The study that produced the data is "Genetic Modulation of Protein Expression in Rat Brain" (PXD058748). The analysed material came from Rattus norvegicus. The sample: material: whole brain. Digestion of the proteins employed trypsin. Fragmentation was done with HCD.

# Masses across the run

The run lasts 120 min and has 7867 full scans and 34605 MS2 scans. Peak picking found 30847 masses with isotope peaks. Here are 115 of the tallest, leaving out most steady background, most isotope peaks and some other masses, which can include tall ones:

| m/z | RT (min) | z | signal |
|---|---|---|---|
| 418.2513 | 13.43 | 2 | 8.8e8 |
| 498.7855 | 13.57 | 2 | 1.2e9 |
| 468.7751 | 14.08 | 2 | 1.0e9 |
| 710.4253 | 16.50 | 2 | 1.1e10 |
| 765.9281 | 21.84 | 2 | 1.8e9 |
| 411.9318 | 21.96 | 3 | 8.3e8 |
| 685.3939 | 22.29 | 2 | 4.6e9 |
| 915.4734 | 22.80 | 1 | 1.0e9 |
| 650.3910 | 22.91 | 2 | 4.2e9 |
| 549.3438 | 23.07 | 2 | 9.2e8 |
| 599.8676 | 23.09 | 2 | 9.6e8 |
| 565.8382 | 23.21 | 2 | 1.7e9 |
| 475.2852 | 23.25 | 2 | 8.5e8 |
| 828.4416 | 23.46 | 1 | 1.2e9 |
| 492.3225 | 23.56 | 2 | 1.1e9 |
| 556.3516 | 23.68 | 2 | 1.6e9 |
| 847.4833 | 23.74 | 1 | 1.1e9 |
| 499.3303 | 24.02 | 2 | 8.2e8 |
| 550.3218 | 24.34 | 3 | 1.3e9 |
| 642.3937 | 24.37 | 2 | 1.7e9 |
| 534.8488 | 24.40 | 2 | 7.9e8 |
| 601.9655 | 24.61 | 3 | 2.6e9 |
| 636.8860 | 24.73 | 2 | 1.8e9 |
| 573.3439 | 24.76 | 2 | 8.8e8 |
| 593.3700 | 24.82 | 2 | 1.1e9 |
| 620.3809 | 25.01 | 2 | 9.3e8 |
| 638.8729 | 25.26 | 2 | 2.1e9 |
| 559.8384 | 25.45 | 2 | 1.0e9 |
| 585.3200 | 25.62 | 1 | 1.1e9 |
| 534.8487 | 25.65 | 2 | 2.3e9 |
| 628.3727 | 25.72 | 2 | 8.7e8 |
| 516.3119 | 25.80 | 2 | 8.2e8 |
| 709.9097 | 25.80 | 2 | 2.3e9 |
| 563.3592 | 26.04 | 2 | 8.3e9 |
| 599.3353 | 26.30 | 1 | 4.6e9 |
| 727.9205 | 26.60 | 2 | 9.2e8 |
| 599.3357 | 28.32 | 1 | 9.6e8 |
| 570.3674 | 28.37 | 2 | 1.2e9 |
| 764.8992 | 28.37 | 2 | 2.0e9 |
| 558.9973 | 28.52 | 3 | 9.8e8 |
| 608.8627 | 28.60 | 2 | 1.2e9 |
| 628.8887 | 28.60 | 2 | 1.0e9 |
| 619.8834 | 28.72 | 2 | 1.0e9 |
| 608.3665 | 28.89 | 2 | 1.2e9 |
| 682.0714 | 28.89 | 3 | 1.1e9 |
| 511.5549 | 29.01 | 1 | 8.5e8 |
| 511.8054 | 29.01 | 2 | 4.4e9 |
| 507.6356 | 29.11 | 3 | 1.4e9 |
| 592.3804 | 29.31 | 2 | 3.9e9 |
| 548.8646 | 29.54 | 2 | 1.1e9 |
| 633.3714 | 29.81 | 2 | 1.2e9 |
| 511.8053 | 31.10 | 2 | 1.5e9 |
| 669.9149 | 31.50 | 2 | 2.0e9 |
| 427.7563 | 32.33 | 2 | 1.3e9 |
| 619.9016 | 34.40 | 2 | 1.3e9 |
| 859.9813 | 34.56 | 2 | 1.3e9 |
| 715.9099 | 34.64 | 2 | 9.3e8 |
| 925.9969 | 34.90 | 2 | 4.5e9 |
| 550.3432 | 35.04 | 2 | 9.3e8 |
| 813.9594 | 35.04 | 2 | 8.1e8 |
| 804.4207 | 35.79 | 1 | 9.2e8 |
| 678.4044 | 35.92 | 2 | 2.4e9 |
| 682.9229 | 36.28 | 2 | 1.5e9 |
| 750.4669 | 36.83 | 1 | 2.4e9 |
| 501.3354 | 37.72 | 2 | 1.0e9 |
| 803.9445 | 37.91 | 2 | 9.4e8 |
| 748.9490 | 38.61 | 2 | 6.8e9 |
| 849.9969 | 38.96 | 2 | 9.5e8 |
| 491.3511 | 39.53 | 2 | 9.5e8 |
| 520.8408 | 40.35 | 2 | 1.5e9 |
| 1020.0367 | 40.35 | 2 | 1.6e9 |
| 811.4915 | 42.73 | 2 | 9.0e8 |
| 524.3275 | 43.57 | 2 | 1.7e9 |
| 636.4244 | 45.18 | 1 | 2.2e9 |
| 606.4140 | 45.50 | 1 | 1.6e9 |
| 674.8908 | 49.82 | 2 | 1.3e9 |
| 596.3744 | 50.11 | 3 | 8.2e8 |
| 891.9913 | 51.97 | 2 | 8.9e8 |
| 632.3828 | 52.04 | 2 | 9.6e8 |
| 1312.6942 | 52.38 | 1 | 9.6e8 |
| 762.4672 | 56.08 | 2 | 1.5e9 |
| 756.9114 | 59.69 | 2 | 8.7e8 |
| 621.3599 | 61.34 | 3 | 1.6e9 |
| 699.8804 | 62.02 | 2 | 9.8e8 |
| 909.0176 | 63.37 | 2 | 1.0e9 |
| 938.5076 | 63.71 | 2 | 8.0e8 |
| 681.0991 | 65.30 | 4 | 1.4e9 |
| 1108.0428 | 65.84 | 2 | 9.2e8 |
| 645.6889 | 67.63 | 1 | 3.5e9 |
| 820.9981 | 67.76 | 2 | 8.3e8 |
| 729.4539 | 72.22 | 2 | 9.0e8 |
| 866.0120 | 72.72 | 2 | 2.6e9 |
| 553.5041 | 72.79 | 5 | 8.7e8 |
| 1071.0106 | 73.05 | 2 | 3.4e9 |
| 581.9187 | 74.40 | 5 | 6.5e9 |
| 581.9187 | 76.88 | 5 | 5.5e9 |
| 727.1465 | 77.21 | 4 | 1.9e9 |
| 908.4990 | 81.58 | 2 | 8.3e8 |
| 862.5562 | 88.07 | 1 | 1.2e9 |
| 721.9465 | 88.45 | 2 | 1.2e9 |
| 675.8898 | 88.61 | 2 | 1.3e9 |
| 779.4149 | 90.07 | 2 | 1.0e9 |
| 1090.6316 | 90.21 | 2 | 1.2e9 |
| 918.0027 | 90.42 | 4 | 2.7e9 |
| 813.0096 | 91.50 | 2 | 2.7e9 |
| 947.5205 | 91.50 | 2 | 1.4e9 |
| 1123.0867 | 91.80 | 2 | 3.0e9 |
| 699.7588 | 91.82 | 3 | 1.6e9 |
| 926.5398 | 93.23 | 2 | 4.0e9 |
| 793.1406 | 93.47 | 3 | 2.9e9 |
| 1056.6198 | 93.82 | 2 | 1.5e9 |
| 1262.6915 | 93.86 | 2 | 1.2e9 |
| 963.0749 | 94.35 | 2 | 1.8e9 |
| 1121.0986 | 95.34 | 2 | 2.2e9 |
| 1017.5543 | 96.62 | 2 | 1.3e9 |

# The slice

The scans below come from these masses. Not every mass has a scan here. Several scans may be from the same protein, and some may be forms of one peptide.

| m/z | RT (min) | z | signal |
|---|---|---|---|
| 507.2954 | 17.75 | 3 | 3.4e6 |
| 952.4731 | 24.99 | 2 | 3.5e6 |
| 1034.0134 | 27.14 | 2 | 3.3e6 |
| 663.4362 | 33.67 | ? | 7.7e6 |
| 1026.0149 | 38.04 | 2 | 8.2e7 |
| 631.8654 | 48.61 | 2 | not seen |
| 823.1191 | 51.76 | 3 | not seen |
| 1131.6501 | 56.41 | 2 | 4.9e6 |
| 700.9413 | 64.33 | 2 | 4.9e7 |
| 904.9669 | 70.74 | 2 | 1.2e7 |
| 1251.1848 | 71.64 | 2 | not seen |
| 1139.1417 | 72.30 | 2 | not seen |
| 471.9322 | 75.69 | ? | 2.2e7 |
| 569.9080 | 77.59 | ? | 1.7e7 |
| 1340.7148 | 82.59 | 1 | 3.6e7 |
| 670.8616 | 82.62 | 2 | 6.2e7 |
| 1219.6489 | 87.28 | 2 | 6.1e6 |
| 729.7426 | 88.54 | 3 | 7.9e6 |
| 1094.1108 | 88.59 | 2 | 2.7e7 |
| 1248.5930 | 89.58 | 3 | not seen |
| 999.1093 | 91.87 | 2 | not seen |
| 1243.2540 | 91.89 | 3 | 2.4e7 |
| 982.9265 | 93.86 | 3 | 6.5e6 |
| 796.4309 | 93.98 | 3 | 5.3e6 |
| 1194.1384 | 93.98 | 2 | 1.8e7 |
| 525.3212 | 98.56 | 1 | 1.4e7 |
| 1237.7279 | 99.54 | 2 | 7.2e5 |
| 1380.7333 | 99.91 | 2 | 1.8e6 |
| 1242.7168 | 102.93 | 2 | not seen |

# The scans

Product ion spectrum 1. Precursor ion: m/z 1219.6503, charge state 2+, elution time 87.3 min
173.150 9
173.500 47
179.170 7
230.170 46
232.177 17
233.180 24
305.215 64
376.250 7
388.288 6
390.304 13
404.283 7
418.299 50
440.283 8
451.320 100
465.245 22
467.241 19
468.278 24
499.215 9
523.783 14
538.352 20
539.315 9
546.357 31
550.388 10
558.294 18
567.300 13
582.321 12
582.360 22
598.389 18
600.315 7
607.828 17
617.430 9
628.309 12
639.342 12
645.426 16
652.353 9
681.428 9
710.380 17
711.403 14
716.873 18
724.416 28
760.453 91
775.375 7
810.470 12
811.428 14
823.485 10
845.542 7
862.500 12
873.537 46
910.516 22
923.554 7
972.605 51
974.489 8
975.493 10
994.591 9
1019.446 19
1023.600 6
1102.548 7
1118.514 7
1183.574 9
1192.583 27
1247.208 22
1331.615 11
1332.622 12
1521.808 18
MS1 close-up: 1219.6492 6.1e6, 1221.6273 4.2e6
Putative IDs:
1) (tmtpro)-YNGATYQNDIALVEMK(tmtpro) (confident)
Protein: Complement factor I (Cfi, Q9WUW3)
Fragment assignments: 451.320 (y1) | 582.360 (y2) | 711.403 (y3) | 810.470 (y4) | 923.554 (y5) | 994.591 (y6) | 468.278 (b1) | 582.321 (b2) | 639.342 (b3) | 710.380 (b4) | 811.428 (b5) | 974.489 (b6) | 1102.548 (b7) | 1331.615 (b9) | 440.283 (a1) | 305.215 (tag ion) | 1332.622 (b9 13C)

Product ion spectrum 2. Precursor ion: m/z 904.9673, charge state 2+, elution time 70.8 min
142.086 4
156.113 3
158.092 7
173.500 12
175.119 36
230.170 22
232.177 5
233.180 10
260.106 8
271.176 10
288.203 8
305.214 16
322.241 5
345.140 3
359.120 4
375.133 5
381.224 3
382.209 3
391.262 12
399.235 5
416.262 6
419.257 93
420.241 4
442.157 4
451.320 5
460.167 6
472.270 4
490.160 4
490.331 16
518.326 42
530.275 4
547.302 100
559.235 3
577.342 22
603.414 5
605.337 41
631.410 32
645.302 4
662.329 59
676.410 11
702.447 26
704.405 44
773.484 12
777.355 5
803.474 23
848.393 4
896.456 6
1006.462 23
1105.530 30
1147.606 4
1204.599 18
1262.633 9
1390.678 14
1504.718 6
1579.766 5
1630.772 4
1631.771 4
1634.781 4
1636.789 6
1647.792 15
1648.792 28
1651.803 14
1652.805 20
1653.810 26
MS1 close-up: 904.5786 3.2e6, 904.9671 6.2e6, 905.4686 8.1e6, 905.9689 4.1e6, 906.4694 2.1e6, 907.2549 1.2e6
Putative IDs:
1) (tmtpro)-NWVVTGADDMQIR (confident)
Protein: Coatomer subunit beta' (Copb2, O35142)
Fragment assignments: 175.119 (y1) | 288.203 (y2) | 416.262 (y3) | 547.302 (y4) | 662.329 (y5) | 777.355 (y6) | 848.393 (y7) | 1006.462 (y9) | 1105.530 (y10) | 1204.599 (y11) | 1390.678 (y12) | 419.257 (b1) | 605.337 (b2) | 704.405 (b3) | 803.474 (b4) | 1147.606 (b8) | 1262.633 (b9) | 158.092 (y1-NH3) | 271.176 (y2-NH3) | 399.235 (y3-NH3) | 530.275 (y4-NH3) | 645.302 (y5-NH3) | 1504.718 (b11-NH3) | 391.262 (a1) | 577.342 (a2) | 676.410 (a3) | 896.456 (prec-NH3(2+)) | 260.106 (internal MQ) | 345.140 (internal TGAD) | 359.120 (internal GADD) | 375.133 (internal DMQ) | 490.160 (internal DDMQ) | 305.214 (tag ion)

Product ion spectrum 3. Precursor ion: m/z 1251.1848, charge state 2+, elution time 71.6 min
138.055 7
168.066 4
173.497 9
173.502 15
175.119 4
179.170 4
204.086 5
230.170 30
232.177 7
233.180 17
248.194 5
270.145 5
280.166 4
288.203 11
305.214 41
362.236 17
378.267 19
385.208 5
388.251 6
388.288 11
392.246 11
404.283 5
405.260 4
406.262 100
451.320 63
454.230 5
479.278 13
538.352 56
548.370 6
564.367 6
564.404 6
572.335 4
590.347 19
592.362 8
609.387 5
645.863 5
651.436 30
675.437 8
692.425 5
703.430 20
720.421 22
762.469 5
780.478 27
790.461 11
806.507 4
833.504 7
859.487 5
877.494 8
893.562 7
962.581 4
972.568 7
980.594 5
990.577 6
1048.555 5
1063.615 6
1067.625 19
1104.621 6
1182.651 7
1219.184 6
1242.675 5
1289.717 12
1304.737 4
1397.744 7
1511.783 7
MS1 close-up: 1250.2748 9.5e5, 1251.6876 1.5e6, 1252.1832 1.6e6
Putative IDs:
1) (tmtpro)-TPSLSSLNSQDSSIEISK(tmtpro) (confident)
Protein: Kinase D-interacting substrate of 220 kDa (Kidins220, Q9EQG6)
Fragment assignments: 451.320 (y1) | 538.352 (y2) | 651.436 (y3) | 780.478 (y4) | 893.562 (y5) | 980.594 (y6) | 1067.625 (y7) | 1182.651 (y8) | 1397.744 (y10) | 1511.783 (y11) | 1048.555 (y17(2+)) | 406.262 (b1) | 590.347 (b3) | 703.430 (b4) | 790.461 (b5) | 877.494 (b6) | 990.577 (b7) | 1104.621 (b8) | 762.469 (y4-H2O) | 962.581 (y6-H2O) | 572.335 (b3-H2O) | 859.487 (b6-H2O) | 972.568 (b7-H2O) | 378.267 (a1) | 675.437 (a4) | 1242.675 (prec-NH3(2+)) | 385.208 (internal PSLS) | 305.214 (tag ion)

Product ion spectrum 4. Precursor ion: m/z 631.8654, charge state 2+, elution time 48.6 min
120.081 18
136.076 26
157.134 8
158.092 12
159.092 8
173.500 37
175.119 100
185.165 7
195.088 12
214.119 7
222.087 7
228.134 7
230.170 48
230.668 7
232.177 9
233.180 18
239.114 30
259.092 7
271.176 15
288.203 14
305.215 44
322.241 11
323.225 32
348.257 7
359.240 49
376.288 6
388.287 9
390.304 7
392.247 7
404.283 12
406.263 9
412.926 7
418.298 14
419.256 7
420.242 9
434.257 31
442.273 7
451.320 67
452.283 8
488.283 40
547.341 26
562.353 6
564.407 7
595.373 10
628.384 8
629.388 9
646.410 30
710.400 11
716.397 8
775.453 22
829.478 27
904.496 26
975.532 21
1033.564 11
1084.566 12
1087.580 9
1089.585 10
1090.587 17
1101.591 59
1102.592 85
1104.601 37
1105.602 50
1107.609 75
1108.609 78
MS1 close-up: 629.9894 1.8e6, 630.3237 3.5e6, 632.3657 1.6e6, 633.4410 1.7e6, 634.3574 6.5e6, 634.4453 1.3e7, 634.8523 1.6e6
Putative IDs:
1) (tmtpro)-EIVEEAIR (confident)
Protein: Nuclear restricted protein in brain (Enc1, A0A8I5Y5L9)
Fragment assignments: 175.119 (y1) | 288.203 (y2) | 359.240 (y3) | 488.283 (y4) | 716.397 (y6) | 829.478 (y7) | 434.257 (b1) | 547.341 (b2) | 646.410 (b3) | 775.453 (b4) | 904.496 (b5) | 975.532 (b6) | 158.092 (y1-NH3) | 271.176 (y2-NH3) | 406.263 (a1) | 305.215 (tag ion)

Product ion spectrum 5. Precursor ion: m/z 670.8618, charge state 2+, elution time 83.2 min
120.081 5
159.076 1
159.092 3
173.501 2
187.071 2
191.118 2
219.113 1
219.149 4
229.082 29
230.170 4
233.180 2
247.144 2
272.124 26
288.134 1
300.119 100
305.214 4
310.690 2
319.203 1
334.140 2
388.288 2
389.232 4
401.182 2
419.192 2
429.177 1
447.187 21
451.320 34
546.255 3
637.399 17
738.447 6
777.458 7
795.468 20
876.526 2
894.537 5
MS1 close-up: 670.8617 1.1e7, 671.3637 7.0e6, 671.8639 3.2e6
Putative IDs:
1) (ac)-ADAFVGTWK(tmtpro) (confident)
Protein: Fatty acid-binding protein, heart (Fabp3, P07483)
Fragment assignments: 451.320 (y1) | 637.399 (y2) | 738.447 (y3) | 795.468 (y4) | 894.537 (y5) | 229.082 (b2) | 300.119 (b3) | 447.187 (b4) | 546.255 (b5) | 777.458 (y4-H2O) | 389.232 (y4-H2O(2+)) | 876.526 (y5-H2O) | 429.177 (b4-H2O) | 272.124 (a3) | 419.192 (a4) | 159.076 (internal GT) | 187.071 (internal DA) | 191.118 (internal AF-CO) | 219.113 (internal AF) | 219.149 (internal FV-CO) | 247.144 (internal FV) | 288.134 (internal TW) | 334.140 (internal DAF) | 120.081 (imm(F)) | 159.092 (imm(W)) | 305.214 (tag ion)

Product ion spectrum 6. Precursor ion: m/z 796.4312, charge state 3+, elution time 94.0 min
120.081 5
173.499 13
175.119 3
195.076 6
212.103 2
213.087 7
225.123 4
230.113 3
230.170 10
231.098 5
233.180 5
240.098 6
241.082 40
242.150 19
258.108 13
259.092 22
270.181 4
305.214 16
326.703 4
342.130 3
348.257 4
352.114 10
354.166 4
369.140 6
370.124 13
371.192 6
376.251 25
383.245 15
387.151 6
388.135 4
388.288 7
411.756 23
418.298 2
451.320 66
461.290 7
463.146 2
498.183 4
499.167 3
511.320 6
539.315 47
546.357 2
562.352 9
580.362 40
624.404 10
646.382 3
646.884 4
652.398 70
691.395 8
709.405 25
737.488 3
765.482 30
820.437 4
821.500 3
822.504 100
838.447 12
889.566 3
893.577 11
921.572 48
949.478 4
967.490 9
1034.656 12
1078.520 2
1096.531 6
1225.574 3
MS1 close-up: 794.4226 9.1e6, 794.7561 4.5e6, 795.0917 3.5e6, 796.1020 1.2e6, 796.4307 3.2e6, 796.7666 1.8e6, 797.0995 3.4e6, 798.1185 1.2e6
Putative IDs:
1) (tmtpro)-AYILGVLQEEEEEEK(tmtpro) (confident)
Protein: Coiled-coil domain-containing protein 43 (Ccdc43, Q5BK07)
Fragment assignments: 451.320 (y1) | 580.362 (y2) | 709.405 (y3) | 838.447 (y4) | 967.490 (y5) | 1096.531 (y6) | 1225.574 (y7) | 376.251 (b1) | 539.315 (b2) | 652.398 (b3) | 765.482 (b4) | 822.504 (b5) | 921.572 (b6) | 1034.656 (b7) | 562.352 (y2-H2O) | 691.395 (y3-H2O) | 820.437 (y4-H2O) | 949.478 (y5-H2O) | 1078.520 (y6-H2O) | 348.257 (a1) | 511.320 (a2) | 624.404 (a3) | 737.488 (a4) | 893.577 (a6) | 230.113 (internal QE-CO) | 231.098 (internal EE-CO) | 240.098 (internal QE-H2O) | 241.082 (internal EE-H2O) | 242.150 (internal LQ) | 258.108 (internal QE) | 259.092 (internal EE) | 270.181 (internal LGV) | 369.140 (internal QEE-H2O) | 370.124 (internal EEE-H2O) | 371.192 (internal LQE) | 387.151 (internal QEE) | 388.135 (internal EEE) | 305.214 (tag ion)

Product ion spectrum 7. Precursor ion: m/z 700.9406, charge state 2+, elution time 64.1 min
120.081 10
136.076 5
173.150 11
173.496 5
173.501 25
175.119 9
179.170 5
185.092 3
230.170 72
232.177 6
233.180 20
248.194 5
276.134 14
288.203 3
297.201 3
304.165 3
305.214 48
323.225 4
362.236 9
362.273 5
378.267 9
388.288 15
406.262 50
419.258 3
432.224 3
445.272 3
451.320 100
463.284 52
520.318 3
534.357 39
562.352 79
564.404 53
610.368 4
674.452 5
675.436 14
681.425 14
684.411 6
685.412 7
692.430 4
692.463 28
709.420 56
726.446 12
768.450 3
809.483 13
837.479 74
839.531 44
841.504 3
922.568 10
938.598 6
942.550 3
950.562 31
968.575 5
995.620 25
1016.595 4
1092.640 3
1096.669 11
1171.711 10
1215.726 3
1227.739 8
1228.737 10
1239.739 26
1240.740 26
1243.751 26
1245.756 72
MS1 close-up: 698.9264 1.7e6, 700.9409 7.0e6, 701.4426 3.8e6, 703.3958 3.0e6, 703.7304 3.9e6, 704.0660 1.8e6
Putative IDs:
1) (tmtpro)-TGVFQLK(tmtpro) (confident)
Protein: Leucine-rich repeat-containing protein 57 (Lrrc57, Q5FVI3)
Fragment assignments: 451.320 (y1) | 564.404 (y2) | 692.463 (y3) | 839.531 (y4) | 938.598 (y5) | 995.620 (y6) | 406.262 (b1) | 463.284 (b2) | 562.352 (b3) | 709.420 (b4) | 837.479 (b5) | 950.562 (b6) | 674.452 (y3-H2O) | 675.436 (y3-NH3) | 445.272 (b2-H2O) | 378.267 (a1) | 534.357 (a3) | 681.425 (a4) | 809.483 (a5) | 922.568 (a6) | 692.430 (prec-NH3(2+)) | 276.134 (internal FQ) | 304.165 (internal GVF) | 432.224 (internal GVFQ) | 120.081 (imm(F)) | 305.214 (tag ion)

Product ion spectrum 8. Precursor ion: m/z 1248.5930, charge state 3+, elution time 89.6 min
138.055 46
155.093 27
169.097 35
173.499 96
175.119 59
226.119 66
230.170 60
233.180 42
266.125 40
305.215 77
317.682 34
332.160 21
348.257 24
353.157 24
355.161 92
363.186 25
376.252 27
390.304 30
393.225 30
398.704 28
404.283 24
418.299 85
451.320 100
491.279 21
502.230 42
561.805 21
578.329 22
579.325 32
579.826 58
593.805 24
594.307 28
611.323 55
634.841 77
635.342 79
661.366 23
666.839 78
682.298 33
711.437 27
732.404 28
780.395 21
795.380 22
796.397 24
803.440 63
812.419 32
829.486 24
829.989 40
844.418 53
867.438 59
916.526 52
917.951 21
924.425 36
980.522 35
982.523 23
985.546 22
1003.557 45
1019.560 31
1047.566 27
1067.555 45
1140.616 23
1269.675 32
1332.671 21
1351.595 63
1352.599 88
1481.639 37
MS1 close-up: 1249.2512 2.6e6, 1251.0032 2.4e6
Putative IDs:
1) (tmtpro)-LC(cam)M(ox)AALSHQPQEFPAYVEPTNDEIC(cam)EAFR (probable)
Protein: Vitamin D-binding protein (Gc, P04276)
Fragment assignments: 175.119 (y1) | 393.225 (y3) | 682.298 (y5) | 795.380 (y6) | 924.425 (y7) | 1351.595 (y11) | 418.299 (b1) | 578.329 (b2) | 796.397 (b4) | 867.438 (b5) | 980.522 (b6) | 1067.555 (b7) | 1332.671 (b9) | 666.839 (b9(2+)) | 661.366 (b3-CH4SO) | 732.404 (b4-CH4SO) | 803.440 (b5-CH4SO) | 916.526 (b6-CH4SO) | 1003.557 (b7-CH4SO) | 1140.616 (b8-CH4SO) | 593.805 (b8-H2O(2+)) | 390.304 (a1) | 332.160 (internal PAY) | 353.157 (internal SHQ) | 355.161 (internal PQE) | 502.230 (internal PQEF) | 305.215 (tag ion) | 594.307 (b8-H2O(2+) 13C) | 1352.599 (y11 13C)

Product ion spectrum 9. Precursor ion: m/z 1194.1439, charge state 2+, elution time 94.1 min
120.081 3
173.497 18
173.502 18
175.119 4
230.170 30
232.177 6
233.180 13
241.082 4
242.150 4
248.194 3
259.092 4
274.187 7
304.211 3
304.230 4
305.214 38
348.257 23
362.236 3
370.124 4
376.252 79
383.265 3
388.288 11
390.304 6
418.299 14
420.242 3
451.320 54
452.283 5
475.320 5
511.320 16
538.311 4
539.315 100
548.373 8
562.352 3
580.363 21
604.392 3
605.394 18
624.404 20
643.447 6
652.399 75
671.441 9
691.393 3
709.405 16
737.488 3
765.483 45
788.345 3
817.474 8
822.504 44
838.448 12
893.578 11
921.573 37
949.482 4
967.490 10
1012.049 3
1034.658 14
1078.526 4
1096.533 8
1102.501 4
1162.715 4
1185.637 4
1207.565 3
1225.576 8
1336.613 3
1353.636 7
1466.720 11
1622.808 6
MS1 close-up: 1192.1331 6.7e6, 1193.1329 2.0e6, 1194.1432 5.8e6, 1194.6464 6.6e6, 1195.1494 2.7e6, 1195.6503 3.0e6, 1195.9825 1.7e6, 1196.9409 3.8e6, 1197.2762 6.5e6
Same neutral mass as scan 6, at another charge and at about the same time. Recurring here: that scan's b7, y1, y2, y3, y4, y5, y6 and y7.
Putative IDs:
1) (tmtpro)-AYILGVLQEEEEEEK(tmtpro) (confident)
Protein: Coiled-coil domain-containing protein 43 (Ccdc43, Q5BK07)
Fragment assignments: 451.320 (y1) | 580.363 (y2) | 709.405 (y3) | 838.448 (y4) | 967.490 (y5) | 1096.533 (y6) | 1225.576 (y7) | 1353.636 (y8) | 1466.720 (y9) | 1622.808 (y11) | 376.252 (b1) | 539.315 (b2) | 652.399 (b3) | 765.483 (b4) | 822.504 (b5) | 921.573 (b6) | 1034.658 (b7) | 1162.715 (b8) | 562.352 (y2-H2O) | 691.393 (y3-H2O) | 949.482 (y5-H2O) | 1078.526 (y6-H2O) | 1207.565 (y7-H2O) | 1336.613 (y8-NH3) | 348.257 (a1) | 511.320 (a2) | 624.404 (a3) | 737.488 (a4) | 893.578 (a6) | 1185.637 (prec-NH3(2+)) | 241.082 (internal EE-H2O) | 242.150 (internal LQ) | 259.092 (internal EE) | 383.265 (internal ILGV) | 305.214 (tag ion)

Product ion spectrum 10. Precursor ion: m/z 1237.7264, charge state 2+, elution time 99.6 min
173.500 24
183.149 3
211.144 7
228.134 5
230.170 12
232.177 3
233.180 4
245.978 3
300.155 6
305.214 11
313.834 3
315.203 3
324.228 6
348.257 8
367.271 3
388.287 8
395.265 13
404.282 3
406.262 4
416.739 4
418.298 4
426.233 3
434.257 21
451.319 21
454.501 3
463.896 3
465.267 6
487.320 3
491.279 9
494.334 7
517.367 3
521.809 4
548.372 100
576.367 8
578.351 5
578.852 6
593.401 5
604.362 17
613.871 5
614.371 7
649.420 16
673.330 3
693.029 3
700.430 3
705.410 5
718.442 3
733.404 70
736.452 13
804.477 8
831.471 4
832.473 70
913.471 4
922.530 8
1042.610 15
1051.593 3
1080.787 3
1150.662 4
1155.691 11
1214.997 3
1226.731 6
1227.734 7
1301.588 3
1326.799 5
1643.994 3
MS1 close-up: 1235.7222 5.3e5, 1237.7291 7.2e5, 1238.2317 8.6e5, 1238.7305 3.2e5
Putative IDs:
1) (tmtpro)-EGLEVPLIAVVQWSTPK(tmtpro) (confident)
Protein: Trafficking protein particle complex subunit 14 (Trappc14, A0A0G2KAX2)
Fragment assignments: 451.319 (y1) | 548.372 (y2) | 649.420 (y3) | 736.452 (y4) | 922.530 (y5) | 434.257 (b1) | 491.279 (b2) | 604.362 (b3) | 733.404 (b4) | 832.473 (b5) | 1042.610 (b7) | 1155.691 (b8) | 1226.731 (b9) | 718.442 (y4-H2O) | 406.262 (a1) | 576.367 (a3) | 705.410 (a4) | 804.477 (a5) | 183.149 (internal PL-CO) | 211.144 (internal PL) | 228.134 (internal VQ) | 300.155 (internal GLE) | 324.228 (internal PLI) | 395.265 (internal PLIA) | 494.334 (internal PLIAV) | 593.401 (internal PLIAVV) | 305.214 (tag ion) | 1227.734 (b9 13C)

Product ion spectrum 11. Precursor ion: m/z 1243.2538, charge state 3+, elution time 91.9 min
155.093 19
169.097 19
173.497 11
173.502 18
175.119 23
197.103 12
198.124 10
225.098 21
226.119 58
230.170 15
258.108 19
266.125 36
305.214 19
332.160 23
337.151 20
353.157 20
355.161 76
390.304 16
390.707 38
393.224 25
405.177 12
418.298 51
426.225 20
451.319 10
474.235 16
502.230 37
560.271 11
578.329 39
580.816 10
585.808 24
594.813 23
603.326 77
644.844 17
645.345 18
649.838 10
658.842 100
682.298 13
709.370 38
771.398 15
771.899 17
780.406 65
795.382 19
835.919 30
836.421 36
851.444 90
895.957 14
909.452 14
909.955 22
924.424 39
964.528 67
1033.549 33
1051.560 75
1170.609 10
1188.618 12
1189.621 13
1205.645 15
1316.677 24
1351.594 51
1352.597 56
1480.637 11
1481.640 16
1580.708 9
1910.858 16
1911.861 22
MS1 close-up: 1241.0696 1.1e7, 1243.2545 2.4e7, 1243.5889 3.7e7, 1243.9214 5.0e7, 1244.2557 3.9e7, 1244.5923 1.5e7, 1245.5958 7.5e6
Against scan 8, this peptide measures about 16.02 Da lighter. Recurring here: scan 8's b1, b2, y1, y3, y5, y6, y7 and y11. Shifted by that mass, divided by the ion's charge: scan 8's b7 to 1051.560, b9 to 1316.677, b9(2+) to 658.842.
Putative IDs:
1) (tmtpro)-LC(cam)MAALSHQPQEFPAYVEPTNDEIC(cam)EAFR (confident)
Protein: Vitamin D-binding protein (Gc, P04276)
Fragment assignments: 175.119 (y1) | 393.224 (y3) | 682.298 (y5) | 795.382 (y6) | 924.424 (y7) | 1351.594 (y11) | 1480.637 (y12) | 1910.858 (y16) | 418.298 (b1) | 578.329 (b2) | 709.370 (b3) | 780.406 (b4) | 851.444 (b5) | 964.528 (b6) | 1051.560 (b7) | 1188.618 (b8) | 594.813 (b8(2+)) | 1316.677 (b9) | 658.842 (b9(2+)) | 771.398 (b11(2+)) | 835.919 (b12(2+)) | 909.452 (b13(2+)) | 1033.549 (b7-H2O) | 1170.609 (b8-H2O) | 585.808 (b8-H2O(2+)) | 649.838 (b9-H2O(2+)) | 390.304 (a1) | 169.097 (internal PA) | 197.103 (internal SH-CO) | 198.124 (internal QP-CO) | 225.098 (internal SH) | 226.119 (internal QP) | 258.108 (internal QE) | 266.125 (internal HQ) | 332.160 (internal PAY) | 337.151 (internal PQE-H2O) | 353.157 (internal SHQ) | 355.161 (internal PQE) | 405.177 (internal QEF) | 502.230 (internal PQEF) | 560.271 (internal PAYVE) | 305.214 (tag ion) | 771.899 (b11(2+) 13C) | 836.421 (b12(2+) 13C) | 909.955 (b13(2+) 13C) | 1189.621 (b8 13C) | 1352.597 (y11 13C) | 1481.640 (y12 13C) | 1911.861 (y16 13C)

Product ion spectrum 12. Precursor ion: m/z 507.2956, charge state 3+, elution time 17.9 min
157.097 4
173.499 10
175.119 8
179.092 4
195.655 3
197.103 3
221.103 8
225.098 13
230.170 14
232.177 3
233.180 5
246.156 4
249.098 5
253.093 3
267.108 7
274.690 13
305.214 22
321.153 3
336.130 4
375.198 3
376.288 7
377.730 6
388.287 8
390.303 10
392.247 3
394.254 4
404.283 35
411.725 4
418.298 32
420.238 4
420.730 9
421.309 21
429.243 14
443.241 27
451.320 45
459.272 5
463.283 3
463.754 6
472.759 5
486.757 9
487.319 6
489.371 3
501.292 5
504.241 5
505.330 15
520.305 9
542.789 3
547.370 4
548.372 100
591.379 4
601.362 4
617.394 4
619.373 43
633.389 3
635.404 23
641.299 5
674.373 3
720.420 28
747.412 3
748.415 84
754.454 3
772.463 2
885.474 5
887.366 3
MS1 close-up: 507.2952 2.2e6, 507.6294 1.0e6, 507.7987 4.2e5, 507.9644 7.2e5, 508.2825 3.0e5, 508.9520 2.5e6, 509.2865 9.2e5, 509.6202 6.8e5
Putative IDs:
1) (tmtpro)-ISNEHSPK(tmtpro) (confident)
Protein: Disks large-associated protein 1 (Dlgap1, P97836)
Fragment assignments: 451.320 (y1) | 548.372 (y2) | 274.690 (y2(2+)) | 635.404 (y3) | 772.463 (y4) | 418.298 (b1) | 505.330 (b2) | 619.373 (b3) | 748.415 (b4) | 885.474 (b5) | 443.241 (b5(2+)) | 486.757 (b6(2+)) | 617.394 (y3-H2O) | 754.454 (y4-H2O) | 377.730 (y4-H2O(2+)) | 542.789 (y7-H2O(2+)) | 487.319 (b2-H2O) | 601.362 (b3-H2O) | 390.303 (a1) | 591.379 (a3) | 720.420 (a4) | 501.292 (prec-H2O(3+)) | 197.103 (internal HS-CO) | 225.098 (internal HS) | 249.098 (internal EH-H2O) | 267.108 (internal EH) | 305.214 (tag ion)

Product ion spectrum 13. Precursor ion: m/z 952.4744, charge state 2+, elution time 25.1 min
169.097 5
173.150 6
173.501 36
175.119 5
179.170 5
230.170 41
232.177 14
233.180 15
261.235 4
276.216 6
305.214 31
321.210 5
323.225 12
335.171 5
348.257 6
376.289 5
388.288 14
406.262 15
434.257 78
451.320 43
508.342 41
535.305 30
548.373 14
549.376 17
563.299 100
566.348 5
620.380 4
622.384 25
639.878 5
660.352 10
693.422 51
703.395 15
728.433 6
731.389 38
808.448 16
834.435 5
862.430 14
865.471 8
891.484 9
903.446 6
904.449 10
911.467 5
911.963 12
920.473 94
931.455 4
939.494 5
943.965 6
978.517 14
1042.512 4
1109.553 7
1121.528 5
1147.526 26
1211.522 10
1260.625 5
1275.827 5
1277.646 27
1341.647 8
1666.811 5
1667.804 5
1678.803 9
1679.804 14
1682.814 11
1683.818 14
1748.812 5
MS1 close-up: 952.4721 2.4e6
Putative IDs:
1) (tmtpro)-EEPAMSM(ox)DANGK(tmtpro) (confident)
Protein: Coatomer subunit beta' (Copb2, O35142)
Fragment assignments: 451.320 (y1) | 508.342 (y2) | 622.384 (y3) | 693.422 (y4) | 808.448 (y5) | 1042.512 (y7) | 1341.647 (y10) | 434.257 (b1) | 563.299 (b2) | 660.352 (b3) | 731.389 (b4) | 862.430 (b5) | 1211.522 (b8) | 891.484 (y6-CH4SO) | 978.517 (y7-CH4SO) | 1109.553 (y8-CH4SO) | 1277.646 (y10-CH4SO) | 931.455 (b6-H2O) | 1147.526 (b8-CH4SO) | 406.262 (a1) | 535.305 (a2) | 703.395 (a4) | 834.435 (a5) | 920.473 (prec-CH4SO(2+)) | 943.965 (prec-NH3(2+)) | 169.097 (internal PA) | 305.214 (tag ion)

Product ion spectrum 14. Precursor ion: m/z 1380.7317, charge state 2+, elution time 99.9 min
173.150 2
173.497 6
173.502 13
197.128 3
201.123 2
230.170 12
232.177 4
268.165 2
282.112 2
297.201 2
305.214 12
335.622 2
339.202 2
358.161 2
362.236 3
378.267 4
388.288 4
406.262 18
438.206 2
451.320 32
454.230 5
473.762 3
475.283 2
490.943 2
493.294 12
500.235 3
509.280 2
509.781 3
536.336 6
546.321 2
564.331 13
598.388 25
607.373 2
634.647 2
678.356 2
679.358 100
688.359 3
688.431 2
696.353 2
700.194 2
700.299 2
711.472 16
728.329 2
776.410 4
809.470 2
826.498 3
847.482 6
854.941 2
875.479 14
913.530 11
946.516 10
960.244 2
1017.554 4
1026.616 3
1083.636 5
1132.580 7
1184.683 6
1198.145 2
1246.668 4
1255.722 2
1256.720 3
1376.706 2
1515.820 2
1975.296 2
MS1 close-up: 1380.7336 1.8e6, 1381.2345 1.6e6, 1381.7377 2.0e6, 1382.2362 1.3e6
Putative IDs:
1) (tmtpro)-TSADPVAADLEMATGLSDIFK(tmtpro) (confident)
Protein: Coiled-coil domain-containing protein 127 (Ccdc127, Q6PEB9)
Fragment assignments: 451.320 (y1) | 598.388 (y2) | 711.472 (y3) | 826.498 (y4) | 913.530 (y5) | 1026.616 (y6) | 1083.636 (y7) | 1184.683 (y8) | 1255.722 (y9) | 406.262 (b1) | 493.294 (b2) | 564.331 (b3) | 679.358 (b4) | 776.410 (b5) | 875.479 (b6) | 946.516 (b7) | 1017.554 (b8) | 1132.580 (b9) | 809.470 (y4-NH3) | 475.283 (b2-H2O) | 546.321 (b3-H2O) | 378.267 (a1) | 536.336 (a3) | 847.482 (a6) | 197.128 (internal PV) | 201.123 (internal LS) | 268.165 (internal PVA) | 339.202 (internal PVAA) | 358.161 (internal DLE) | 454.230 (internal PVAAD) | 305.214 (tag ion) | 1256.720 (y9 13C)

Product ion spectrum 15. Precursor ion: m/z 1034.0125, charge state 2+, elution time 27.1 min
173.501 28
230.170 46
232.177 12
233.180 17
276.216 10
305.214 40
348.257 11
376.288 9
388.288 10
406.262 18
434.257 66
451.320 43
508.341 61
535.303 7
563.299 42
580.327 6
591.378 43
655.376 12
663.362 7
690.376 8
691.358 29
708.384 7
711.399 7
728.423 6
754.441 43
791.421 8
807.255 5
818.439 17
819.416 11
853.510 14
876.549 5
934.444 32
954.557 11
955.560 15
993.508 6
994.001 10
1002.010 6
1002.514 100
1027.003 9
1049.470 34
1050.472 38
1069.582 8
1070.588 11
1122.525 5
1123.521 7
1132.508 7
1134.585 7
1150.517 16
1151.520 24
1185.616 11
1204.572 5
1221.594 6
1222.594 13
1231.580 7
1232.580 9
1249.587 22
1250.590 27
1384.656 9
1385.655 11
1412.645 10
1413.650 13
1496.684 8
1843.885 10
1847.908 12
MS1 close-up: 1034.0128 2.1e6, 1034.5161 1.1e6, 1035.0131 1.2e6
Putative IDs:
1) (tmtpro)-EEQQDDTVYM(ox)GK(tmtpro) (confident)
Protein: Dynactin subunit 1 (Dctn1, P28023)
Fragment assignments: 451.320 (y1) | 508.341 (y2) | 655.376 (y3) | 818.439 (y4) | 434.257 (b1) | 563.299 (b2) | 691.358 (b3) | 819.416 (b4) | 934.444 (b5) | 1049.470 (b6) | 1150.517 (b7) | 1249.587 (b8) | 1412.645 (b9) | 591.378 (y3-CH4SO) | 754.441 (y4-CH4SO) | 853.510 (y5-CH4SO) | 954.557 (y6-CH4SO) | 1069.582 (y7-CH4SO) | 1132.508 (b7-H2O) | 1231.580 (b8-H2O) | 406.262 (a1) | 535.303 (a2) | 663.362 (a3) | 791.421 (a4) | 1122.525 (a7) | 1221.594 (a8) | 1384.656 (a9) | 1002.010 (prec-CH4SO(2+)) | 305.214 (tag ion) | 1050.472 (b6 13C) | 1070.588 (y7-CH4SO 13C) | 1123.521 (a7 13C) | 1232.580 (b8-H2O 13C) | 1250.590 (b8 13C) | 1385.655 (a9 13C) | 1413.650 (b9 13C)

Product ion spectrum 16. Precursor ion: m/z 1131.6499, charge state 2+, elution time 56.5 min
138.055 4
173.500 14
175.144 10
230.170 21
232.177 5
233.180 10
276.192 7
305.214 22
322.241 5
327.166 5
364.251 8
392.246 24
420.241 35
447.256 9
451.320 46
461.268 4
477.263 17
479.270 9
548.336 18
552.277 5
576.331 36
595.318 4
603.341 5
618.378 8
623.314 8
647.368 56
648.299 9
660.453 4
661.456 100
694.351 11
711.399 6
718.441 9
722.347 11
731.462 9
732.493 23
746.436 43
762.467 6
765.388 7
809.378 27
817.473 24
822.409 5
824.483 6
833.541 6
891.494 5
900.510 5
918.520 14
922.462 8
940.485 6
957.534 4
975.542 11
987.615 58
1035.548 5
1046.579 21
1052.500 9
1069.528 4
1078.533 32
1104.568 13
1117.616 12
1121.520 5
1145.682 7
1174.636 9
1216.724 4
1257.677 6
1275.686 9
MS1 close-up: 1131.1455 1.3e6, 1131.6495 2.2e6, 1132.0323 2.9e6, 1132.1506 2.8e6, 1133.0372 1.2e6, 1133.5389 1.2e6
Putative IDs:
1) (tmtpro)-DGVAVATGAAGTPGTAPLK(tmtpro) (confident)
Protein: Nucleus accumbens-associated protein 2 (Nacc2, Q562B4)
Fragment assignments: 451.320 (y1) | 661.456 (y3) | 732.493 (y4) | 833.541 (y5) | 987.615 (y7) | 1145.682 (y9) | 1216.724 (y10) | 420.241 (b1) | 477.263 (b2) | 576.331 (b3) | 647.368 (b4) | 746.436 (b5) | 817.473 (b6) | 918.520 (b7) | 975.542 (b8) | 1046.579 (b9) | 1117.616 (b10) | 1174.636 (b11) | 1275.686 (b12) | 900.510 (b7-H2O) | 957.534 (b8-H2O) | 1257.677 (b12-H2O) | 392.246 (a1) | 548.336 (a3) | 718.441 (a5) | 327.166 (internal AGTP) | 305.214 (tag ion)

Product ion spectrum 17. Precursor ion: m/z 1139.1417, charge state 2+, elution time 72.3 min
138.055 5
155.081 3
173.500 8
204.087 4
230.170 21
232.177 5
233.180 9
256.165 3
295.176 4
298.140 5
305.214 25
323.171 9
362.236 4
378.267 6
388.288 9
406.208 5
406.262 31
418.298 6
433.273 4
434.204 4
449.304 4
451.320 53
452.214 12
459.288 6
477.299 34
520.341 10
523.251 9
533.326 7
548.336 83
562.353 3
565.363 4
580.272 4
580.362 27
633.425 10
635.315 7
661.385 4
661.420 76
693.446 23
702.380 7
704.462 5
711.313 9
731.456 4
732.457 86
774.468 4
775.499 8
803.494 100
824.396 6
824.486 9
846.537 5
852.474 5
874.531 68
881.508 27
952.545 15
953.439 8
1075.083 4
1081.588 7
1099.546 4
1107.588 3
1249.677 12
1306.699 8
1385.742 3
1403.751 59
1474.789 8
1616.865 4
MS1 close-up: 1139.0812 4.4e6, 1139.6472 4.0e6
Putative IDs:
1) (tmtpro)-TAALAAAPGPAEAGMLEK(tmtpro) (confident)
Protein: Protein kinase AMP-activated non-catalytic subunit gamma 2 (Prkag2, A0A140UHX4)
Fragment assignments: 451.320 (y1) | 580.362 (y2) | 693.446 (y3) | 824.486 (y4) | 881.508 (y5) | 952.545 (y6) | 1081.588 (y7) | 1249.677 (y9) | 1306.699 (y10) | 1403.751 (y11) | 702.380 (y11(2+)) | 1474.789 (y12) | 1616.865 (y14) | 406.262 (b1) | 477.299 (b2) | 548.336 (b3) | 661.420 (b4) | 732.457 (b5) | 803.494 (b6) | 874.531 (b7) | 562.353 (y2-H2O) | 1385.742 (y11-H2O) | 459.288 (b2-H2O) | 378.267 (a1) | 449.304 (a2) | 520.341 (a3) | 633.425 (a4) | 704.462 (a5) | 775.499 (a6) | 846.537 (a7) | 155.081 (internal PG) | 256.165 (internal AAL) | 298.140 (internal PAE) | 323.171 (internal APGP) | 452.214 (internal PGPAE) | 523.251 (internal PGPAEA) | 305.214 (tag ion)

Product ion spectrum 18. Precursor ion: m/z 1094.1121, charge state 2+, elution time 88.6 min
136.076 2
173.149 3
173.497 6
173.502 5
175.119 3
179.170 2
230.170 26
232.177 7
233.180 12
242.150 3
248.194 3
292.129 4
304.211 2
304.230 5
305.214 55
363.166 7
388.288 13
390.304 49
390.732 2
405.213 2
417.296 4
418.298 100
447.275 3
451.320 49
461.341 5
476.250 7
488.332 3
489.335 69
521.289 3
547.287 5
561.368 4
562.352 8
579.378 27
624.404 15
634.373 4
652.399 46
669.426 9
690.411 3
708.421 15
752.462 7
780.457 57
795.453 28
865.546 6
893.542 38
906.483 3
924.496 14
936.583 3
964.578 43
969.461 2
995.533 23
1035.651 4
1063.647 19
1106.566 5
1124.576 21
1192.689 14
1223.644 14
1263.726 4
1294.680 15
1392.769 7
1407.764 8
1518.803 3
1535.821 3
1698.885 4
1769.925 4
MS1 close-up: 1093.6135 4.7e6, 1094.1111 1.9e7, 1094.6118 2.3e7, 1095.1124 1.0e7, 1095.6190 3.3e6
Putative IDs:
1) (tmtpro)-IAYQLAVEAESEQK(tmtpro) (confident)
Protein: Coatomer subunit beta' (Copb2, O35142)
Fragment assignments: 451.320 (y1) | 579.378 (y2) | 708.421 (y3) | 795.453 (y4) | 924.496 (y5) | 995.533 (y6) | 1124.576 (y7) | 1223.644 (y8) | 1294.680 (y9) | 1407.764 (y10) | 1535.821 (y11) | 1698.885 (y12) | 1769.925 (y13) | 418.298 (b1) | 489.335 (b2) | 652.399 (b3) | 780.457 (b4) | 893.542 (b5) | 964.578 (b6) | 1063.647 (b7) | 1192.689 (b8) | 1263.726 (b9) | 1392.769 (b10) | 561.368 (y2-H2O) | 562.352 (y2-NH3) | 690.411 (y3-H2O) | 906.483 (y5-H2O) | 1106.566 (y7-H2O) | 1518.803 (y11-NH3) | 390.304 (a1) | 461.341 (a2) | 624.404 (a3) | 752.462 (a4) | 865.546 (a5) | 936.583 (a6) | 1035.651 (a7) | 242.150 (internal QL) | 292.129 (internal YQ) | 363.166 (internal AYQ) | 405.213 (internal YQL) | 476.250 (internal AYQL) | 136.076 (imm(Y)) | 305.214 (tag ion)

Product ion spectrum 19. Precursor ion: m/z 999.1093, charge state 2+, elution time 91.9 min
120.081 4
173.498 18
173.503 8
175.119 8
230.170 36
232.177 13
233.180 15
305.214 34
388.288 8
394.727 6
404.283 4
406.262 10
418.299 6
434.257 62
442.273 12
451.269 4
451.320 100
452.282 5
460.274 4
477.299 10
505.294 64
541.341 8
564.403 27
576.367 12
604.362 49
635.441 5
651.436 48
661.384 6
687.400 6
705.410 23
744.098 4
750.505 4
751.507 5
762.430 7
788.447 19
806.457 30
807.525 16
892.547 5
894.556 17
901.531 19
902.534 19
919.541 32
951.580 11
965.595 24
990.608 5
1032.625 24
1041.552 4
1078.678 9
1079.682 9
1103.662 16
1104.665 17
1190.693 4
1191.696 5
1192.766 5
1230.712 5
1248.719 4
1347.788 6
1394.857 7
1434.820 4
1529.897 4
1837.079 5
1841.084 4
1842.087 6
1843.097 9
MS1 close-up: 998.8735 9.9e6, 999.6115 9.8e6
Putative IDs:
1) (tmtpro)-EAVTTLIASGVSIK(tmtpro) (confident)
Protein: Calcium-transporting ATPase type 2C member 1 (Atp2c1, Q64566)
Fragment assignments: 451.320 (y1) | 564.403 (y2) | 651.436 (y3) | 750.505 (y4) | 807.525 (y5) | 894.556 (y6) | 965.595 (y7) | 1078.678 (y8) | 434.257 (b1) | 505.294 (b2) | 604.362 (b3) | 705.410 (b4) | 806.457 (b5) | 919.541 (b6) | 1032.625 (b7) | 1103.662 (b8) | 1190.693 (b9) | 687.400 (b4-H2O) | 788.447 (b5-H2O) | 901.531 (b6-H2O) | 406.262 (a1) | 477.299 (a2) | 576.367 (a3) | 305.214 (tag ion) | 902.534 (b6-H2O 13C) | 1079.682 (y8 13C) | 1104.665 (b8 13C) | 1191.696 (b9 13C)

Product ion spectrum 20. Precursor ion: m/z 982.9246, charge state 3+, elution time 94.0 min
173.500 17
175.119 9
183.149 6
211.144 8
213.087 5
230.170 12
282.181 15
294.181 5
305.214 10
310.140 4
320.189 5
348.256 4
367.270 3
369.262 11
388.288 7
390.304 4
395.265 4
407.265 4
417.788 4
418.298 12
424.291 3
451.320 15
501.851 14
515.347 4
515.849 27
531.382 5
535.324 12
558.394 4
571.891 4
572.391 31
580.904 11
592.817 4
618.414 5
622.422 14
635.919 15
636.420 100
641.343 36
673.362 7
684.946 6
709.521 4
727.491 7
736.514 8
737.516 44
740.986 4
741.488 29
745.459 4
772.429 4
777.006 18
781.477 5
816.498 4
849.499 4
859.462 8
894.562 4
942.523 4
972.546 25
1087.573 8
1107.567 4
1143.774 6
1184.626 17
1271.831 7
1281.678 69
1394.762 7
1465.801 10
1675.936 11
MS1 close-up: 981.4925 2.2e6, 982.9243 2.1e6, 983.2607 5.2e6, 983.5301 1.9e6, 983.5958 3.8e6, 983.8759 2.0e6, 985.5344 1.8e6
Putative IDs:
1) (tmtpro)-K(tmtpro)PPVLQPLALPPDLSVGQALER (confident)
Protein: Phosphoribosylformylglycinamidine synthase (Pfas, D4AB17)
Fragment assignments: 175.119 (y1) | 673.362 (y6) | 772.429 (y7) | 859.462 (y8) | 972.546 (y9) | 1087.573 (y10) | 1184.626 (y11) | 592.817 (y11(2+)) | 1281.678 (y12) | 641.343 (y12(2+)) | 1394.762 (y13) | 1465.801 (y14) | 1675.936 (y16) | 737.516 (b1) | 369.262 (b1(2+)) | 417.788 (b2(2+)) | 515.849 (b4(2+)) | 1143.774 (b5) | 572.391 (b5(2+)) | 1271.831 (b6) | 636.420 (b6(2+)) | 684.946 (b7(2+)) | 741.488 (b8(2+)) | 777.006 (b9(2+)) | 709.521 (a1) | 183.149 (internal PL-CO) | 211.144 (internal PL) | 213.087 (internal PD) | 282.181 (internal PLA) | 294.181 (internal PPV) | 310.140 (internal PPD) | 395.265 (internal PLAL) | 407.265 (internal PPVL) | 535.324 (internal PPVLQ) | 305.214 (tag ion)

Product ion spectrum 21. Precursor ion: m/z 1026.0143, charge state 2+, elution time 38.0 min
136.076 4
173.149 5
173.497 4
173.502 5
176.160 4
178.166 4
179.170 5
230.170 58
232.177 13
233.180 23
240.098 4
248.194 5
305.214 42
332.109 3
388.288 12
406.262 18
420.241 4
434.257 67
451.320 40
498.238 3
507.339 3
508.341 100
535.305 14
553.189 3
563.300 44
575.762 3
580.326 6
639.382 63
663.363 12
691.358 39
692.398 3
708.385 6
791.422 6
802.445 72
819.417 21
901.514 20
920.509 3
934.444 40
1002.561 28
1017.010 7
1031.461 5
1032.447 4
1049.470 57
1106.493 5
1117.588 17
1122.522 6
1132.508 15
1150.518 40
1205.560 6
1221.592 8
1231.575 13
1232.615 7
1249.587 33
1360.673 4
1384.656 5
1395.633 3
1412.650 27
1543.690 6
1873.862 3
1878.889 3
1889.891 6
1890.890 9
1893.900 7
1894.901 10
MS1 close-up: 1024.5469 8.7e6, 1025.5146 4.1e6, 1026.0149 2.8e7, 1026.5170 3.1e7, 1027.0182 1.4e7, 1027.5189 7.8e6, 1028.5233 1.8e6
Compared with scan 15, this peptide measures about 16.00 Da lighter. Shared peaks include scan 15's b4, b5, b6, b7, b8, b9, y1 and y2. Shifted by that mass: that scan's y3 to 639.382, y4 to 802.445.
Putative IDs:
1) (tmtpro)-EEQQDDTVYMGK(tmtpro) (confident)
Protein: Dynactin subunit 1 (Dctn1, P28023)
Fragment assignments: 451.320 (y1) | 508.341 (y2) | 639.382 (y3) | 802.445 (y4) | 901.514 (y5) | 1002.561 (y6) | 1117.588 (y7) | 1232.615 (y8) | 1360.673 (y9) | 434.257 (b1) | 563.300 (b2) | 691.358 (b3) | 819.417 (b4) | 934.444 (b5) | 1049.470 (b6) | 1150.518 (b7) | 1249.587 (b8) | 1412.650 (b9) | 1543.690 (b10) | 1031.461 (b6-H2O) | 1032.447 (b6-NH3) | 1132.508 (b7-H2O) | 1231.575 (b8-H2O) | 1395.633 (b9-NH3) | 406.262 (a1) | 535.305 (a2) | 663.363 (a3) | 791.422 (a4) | 1122.522 (a7) | 1221.592 (a8) | 1384.656 (a9) | 1017.010 (prec-H2O(2+)) | 332.109 (internal DDT) | 136.076 (imm(Y)) | 305.214 (tag ion)

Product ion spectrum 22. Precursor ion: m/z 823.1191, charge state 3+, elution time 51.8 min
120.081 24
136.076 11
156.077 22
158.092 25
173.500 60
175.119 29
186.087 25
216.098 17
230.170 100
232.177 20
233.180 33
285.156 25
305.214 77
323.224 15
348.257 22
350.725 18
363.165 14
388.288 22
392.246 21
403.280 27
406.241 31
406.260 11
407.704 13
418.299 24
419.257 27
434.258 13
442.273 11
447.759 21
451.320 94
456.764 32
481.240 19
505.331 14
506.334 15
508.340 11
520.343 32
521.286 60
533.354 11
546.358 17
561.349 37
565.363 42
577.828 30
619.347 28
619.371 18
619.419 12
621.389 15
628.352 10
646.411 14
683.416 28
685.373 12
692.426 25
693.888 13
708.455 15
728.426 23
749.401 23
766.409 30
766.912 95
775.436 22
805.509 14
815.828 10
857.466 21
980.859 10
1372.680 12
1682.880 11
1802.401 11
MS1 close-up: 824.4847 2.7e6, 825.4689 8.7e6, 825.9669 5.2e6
Putative IDs:
1) (tmtpro)-LQHQTELTNQLEYNK(tmtpro) (confident)
Protein: Serine/threonine-protein kinase TAO1 (Taok1, O88664)
Fragment assignments: 451.320 (y1) | 565.363 (y2) | 728.426 (y3) | 857.466 (y4) | 418.299 (b1) | 546.358 (b2) | 683.416 (b3) | 406.241 (b4(2+)) | 456.764 (b5(2+)) | 521.286 (b6(2+)) | 577.828 (b7(2+)) | 628.352 (b8(2+)) | 685.373 (b9(2+)) | 749.401 (b10(2+)) | 447.759 (b5-H2O(2+)) | 619.347 (b8-H2O(2+)) | 136.076 (imm(Y)) | 305.214 (tag ion)

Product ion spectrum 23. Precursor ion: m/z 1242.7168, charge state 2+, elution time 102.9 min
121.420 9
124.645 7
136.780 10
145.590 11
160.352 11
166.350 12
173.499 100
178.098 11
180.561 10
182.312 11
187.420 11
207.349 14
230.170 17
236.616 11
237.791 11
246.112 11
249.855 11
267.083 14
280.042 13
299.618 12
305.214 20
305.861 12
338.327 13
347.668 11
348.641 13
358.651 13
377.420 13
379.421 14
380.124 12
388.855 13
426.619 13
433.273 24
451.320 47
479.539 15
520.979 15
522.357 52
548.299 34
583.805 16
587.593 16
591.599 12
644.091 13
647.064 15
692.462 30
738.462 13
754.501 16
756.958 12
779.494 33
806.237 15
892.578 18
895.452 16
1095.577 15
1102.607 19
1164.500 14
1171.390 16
Putative IDs:
1) (tmtpro)-QDM(ox)SISLAALELLSGLAK(tmtpro) (confident)
Protein: Ral GTPase-activating protein subunit beta (Ralgapb, P86410)
Fragment assignments: 451.320 (y1) | 522.357 (y2) | 692.462 (y4) | 779.494 (y5) | 892.578 (y6) | 433.273 (b1) | 548.299 (b2) | 895.452 (b5) | 1095.577 (b7) | 1102.607 (b8-CH4SO) | 305.214 (tag ion)

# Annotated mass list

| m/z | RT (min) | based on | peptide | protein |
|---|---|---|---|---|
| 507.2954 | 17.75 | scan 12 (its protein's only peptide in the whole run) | (tmtpro)-ISNEHSPK(tmtpro) | Dlgap1 (rests on one peptide) |
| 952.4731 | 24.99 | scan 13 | (tmtpro)-EEPAMSM(ox)DANGK(tmtpro) | Copb2 |
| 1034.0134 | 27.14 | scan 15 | (tmtpro)-EEQQDDTVYM(ox)GK(tmtpro) | Dctn1 |
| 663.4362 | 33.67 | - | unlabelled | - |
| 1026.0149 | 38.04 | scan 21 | (tmtpro)-EEQQDDTVYMGK(tmtpro) | Dctn1 |
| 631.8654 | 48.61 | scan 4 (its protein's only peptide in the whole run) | (tmtpro)-EIVEEAIR | Enc1 (rests on one peptide) |
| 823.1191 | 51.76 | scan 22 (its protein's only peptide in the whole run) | (tmtpro)-LQHQTELTNQLEYNK(tmtpro) | Taok1 (rests on one peptide) |
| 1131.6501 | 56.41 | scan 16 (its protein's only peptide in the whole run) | (tmtpro)-DGVAVATGAAGTPGTAPLK(tmtpro) | Nacc2 (rests on one peptide) |
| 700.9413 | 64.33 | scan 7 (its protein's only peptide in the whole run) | (tmtpro)-TGVFQLK(tmtpro) | Lrrc57 (rests on one peptide) |
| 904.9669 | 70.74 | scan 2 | (tmtpro)-NWVVTGADDMQIR | Copb2 |
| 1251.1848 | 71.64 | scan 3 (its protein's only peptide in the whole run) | (tmtpro)-TPSLSSLNSQDSSIEISK(tmtpro) | Kidins220 (rests on one peptide) |
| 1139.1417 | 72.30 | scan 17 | (tmtpro)-TAALAAAPGPAEAGMLEK(tmtpro) | Prkag2 |
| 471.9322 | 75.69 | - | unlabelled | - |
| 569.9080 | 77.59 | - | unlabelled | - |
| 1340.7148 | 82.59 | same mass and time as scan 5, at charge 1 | (ac)-ADAFVGTWK(tmtpro) | Fabp3 |
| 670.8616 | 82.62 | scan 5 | (ac)-ADAFVGTWK(tmtpro) | Fabp3 |
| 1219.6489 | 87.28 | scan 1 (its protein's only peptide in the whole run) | (tmtpro)-YNGATYQNDIALVEMK(tmtpro) | Cfi (rests on one peptide) |
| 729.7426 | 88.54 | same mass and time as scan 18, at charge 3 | (tmtpro)-IAYQLAVEAESEQK(tmtpro) | Copb2 |
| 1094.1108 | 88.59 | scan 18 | (tmtpro)-IAYQLAVEAESEQK(tmtpro) | Copb2 |
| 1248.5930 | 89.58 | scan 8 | (tmtpro)-LC(cam)M(ox)AALSHQPQEFPAYVEPTNDEIC(cam)EAFR | Gc |
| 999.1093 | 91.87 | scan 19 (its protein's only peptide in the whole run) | (tmtpro)-EAVTTLIASGVSIK(tmtpro) | Atp2c1 (rests on one peptide) |
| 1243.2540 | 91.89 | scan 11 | (tmtpro)-LC(cam)MAALSHQPQEFPAYVEPTNDEIC(cam)EAFR | Gc |
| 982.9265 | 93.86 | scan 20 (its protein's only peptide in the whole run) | (tmtpro)-K(tmtpro)PPVLQPLALPPDLSVGQALER | Pfas (rests on one peptide) |
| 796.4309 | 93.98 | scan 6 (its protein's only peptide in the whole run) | (tmtpro)-AYILGVLQEEEEEEK(tmtpro) | Ccdc43 (rests on one peptide) |
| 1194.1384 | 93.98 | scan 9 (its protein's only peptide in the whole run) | (tmtpro)-AYILGVLQEEEEEEK(tmtpro) | Ccdc43 (rests on one peptide) |
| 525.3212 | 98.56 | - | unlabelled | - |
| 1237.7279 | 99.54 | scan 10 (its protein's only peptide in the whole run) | (tmtpro)-EGLEVPLIAVVQWSTPK(tmtpro) | Trappc14 (rests on one peptide) |
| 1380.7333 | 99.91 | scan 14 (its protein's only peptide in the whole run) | (tmtpro)-TSADPVAADLEMATGLSDIFK(tmtpro) | Ccdc127 (rests on one peptide) |
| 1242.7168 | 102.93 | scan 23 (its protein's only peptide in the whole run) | (tmtpro)-QDM(ox)SISLAALELLSGLAK(tmtpro) | Ralgapb (rests on one peptide) |

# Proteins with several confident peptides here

- Scans 2, 13 and 18: 3 peptides of Coatomer subunit beta' (Copb2, O35142). These scans cover residues 70-82, 302-313 and 656-669 of its 905 residues.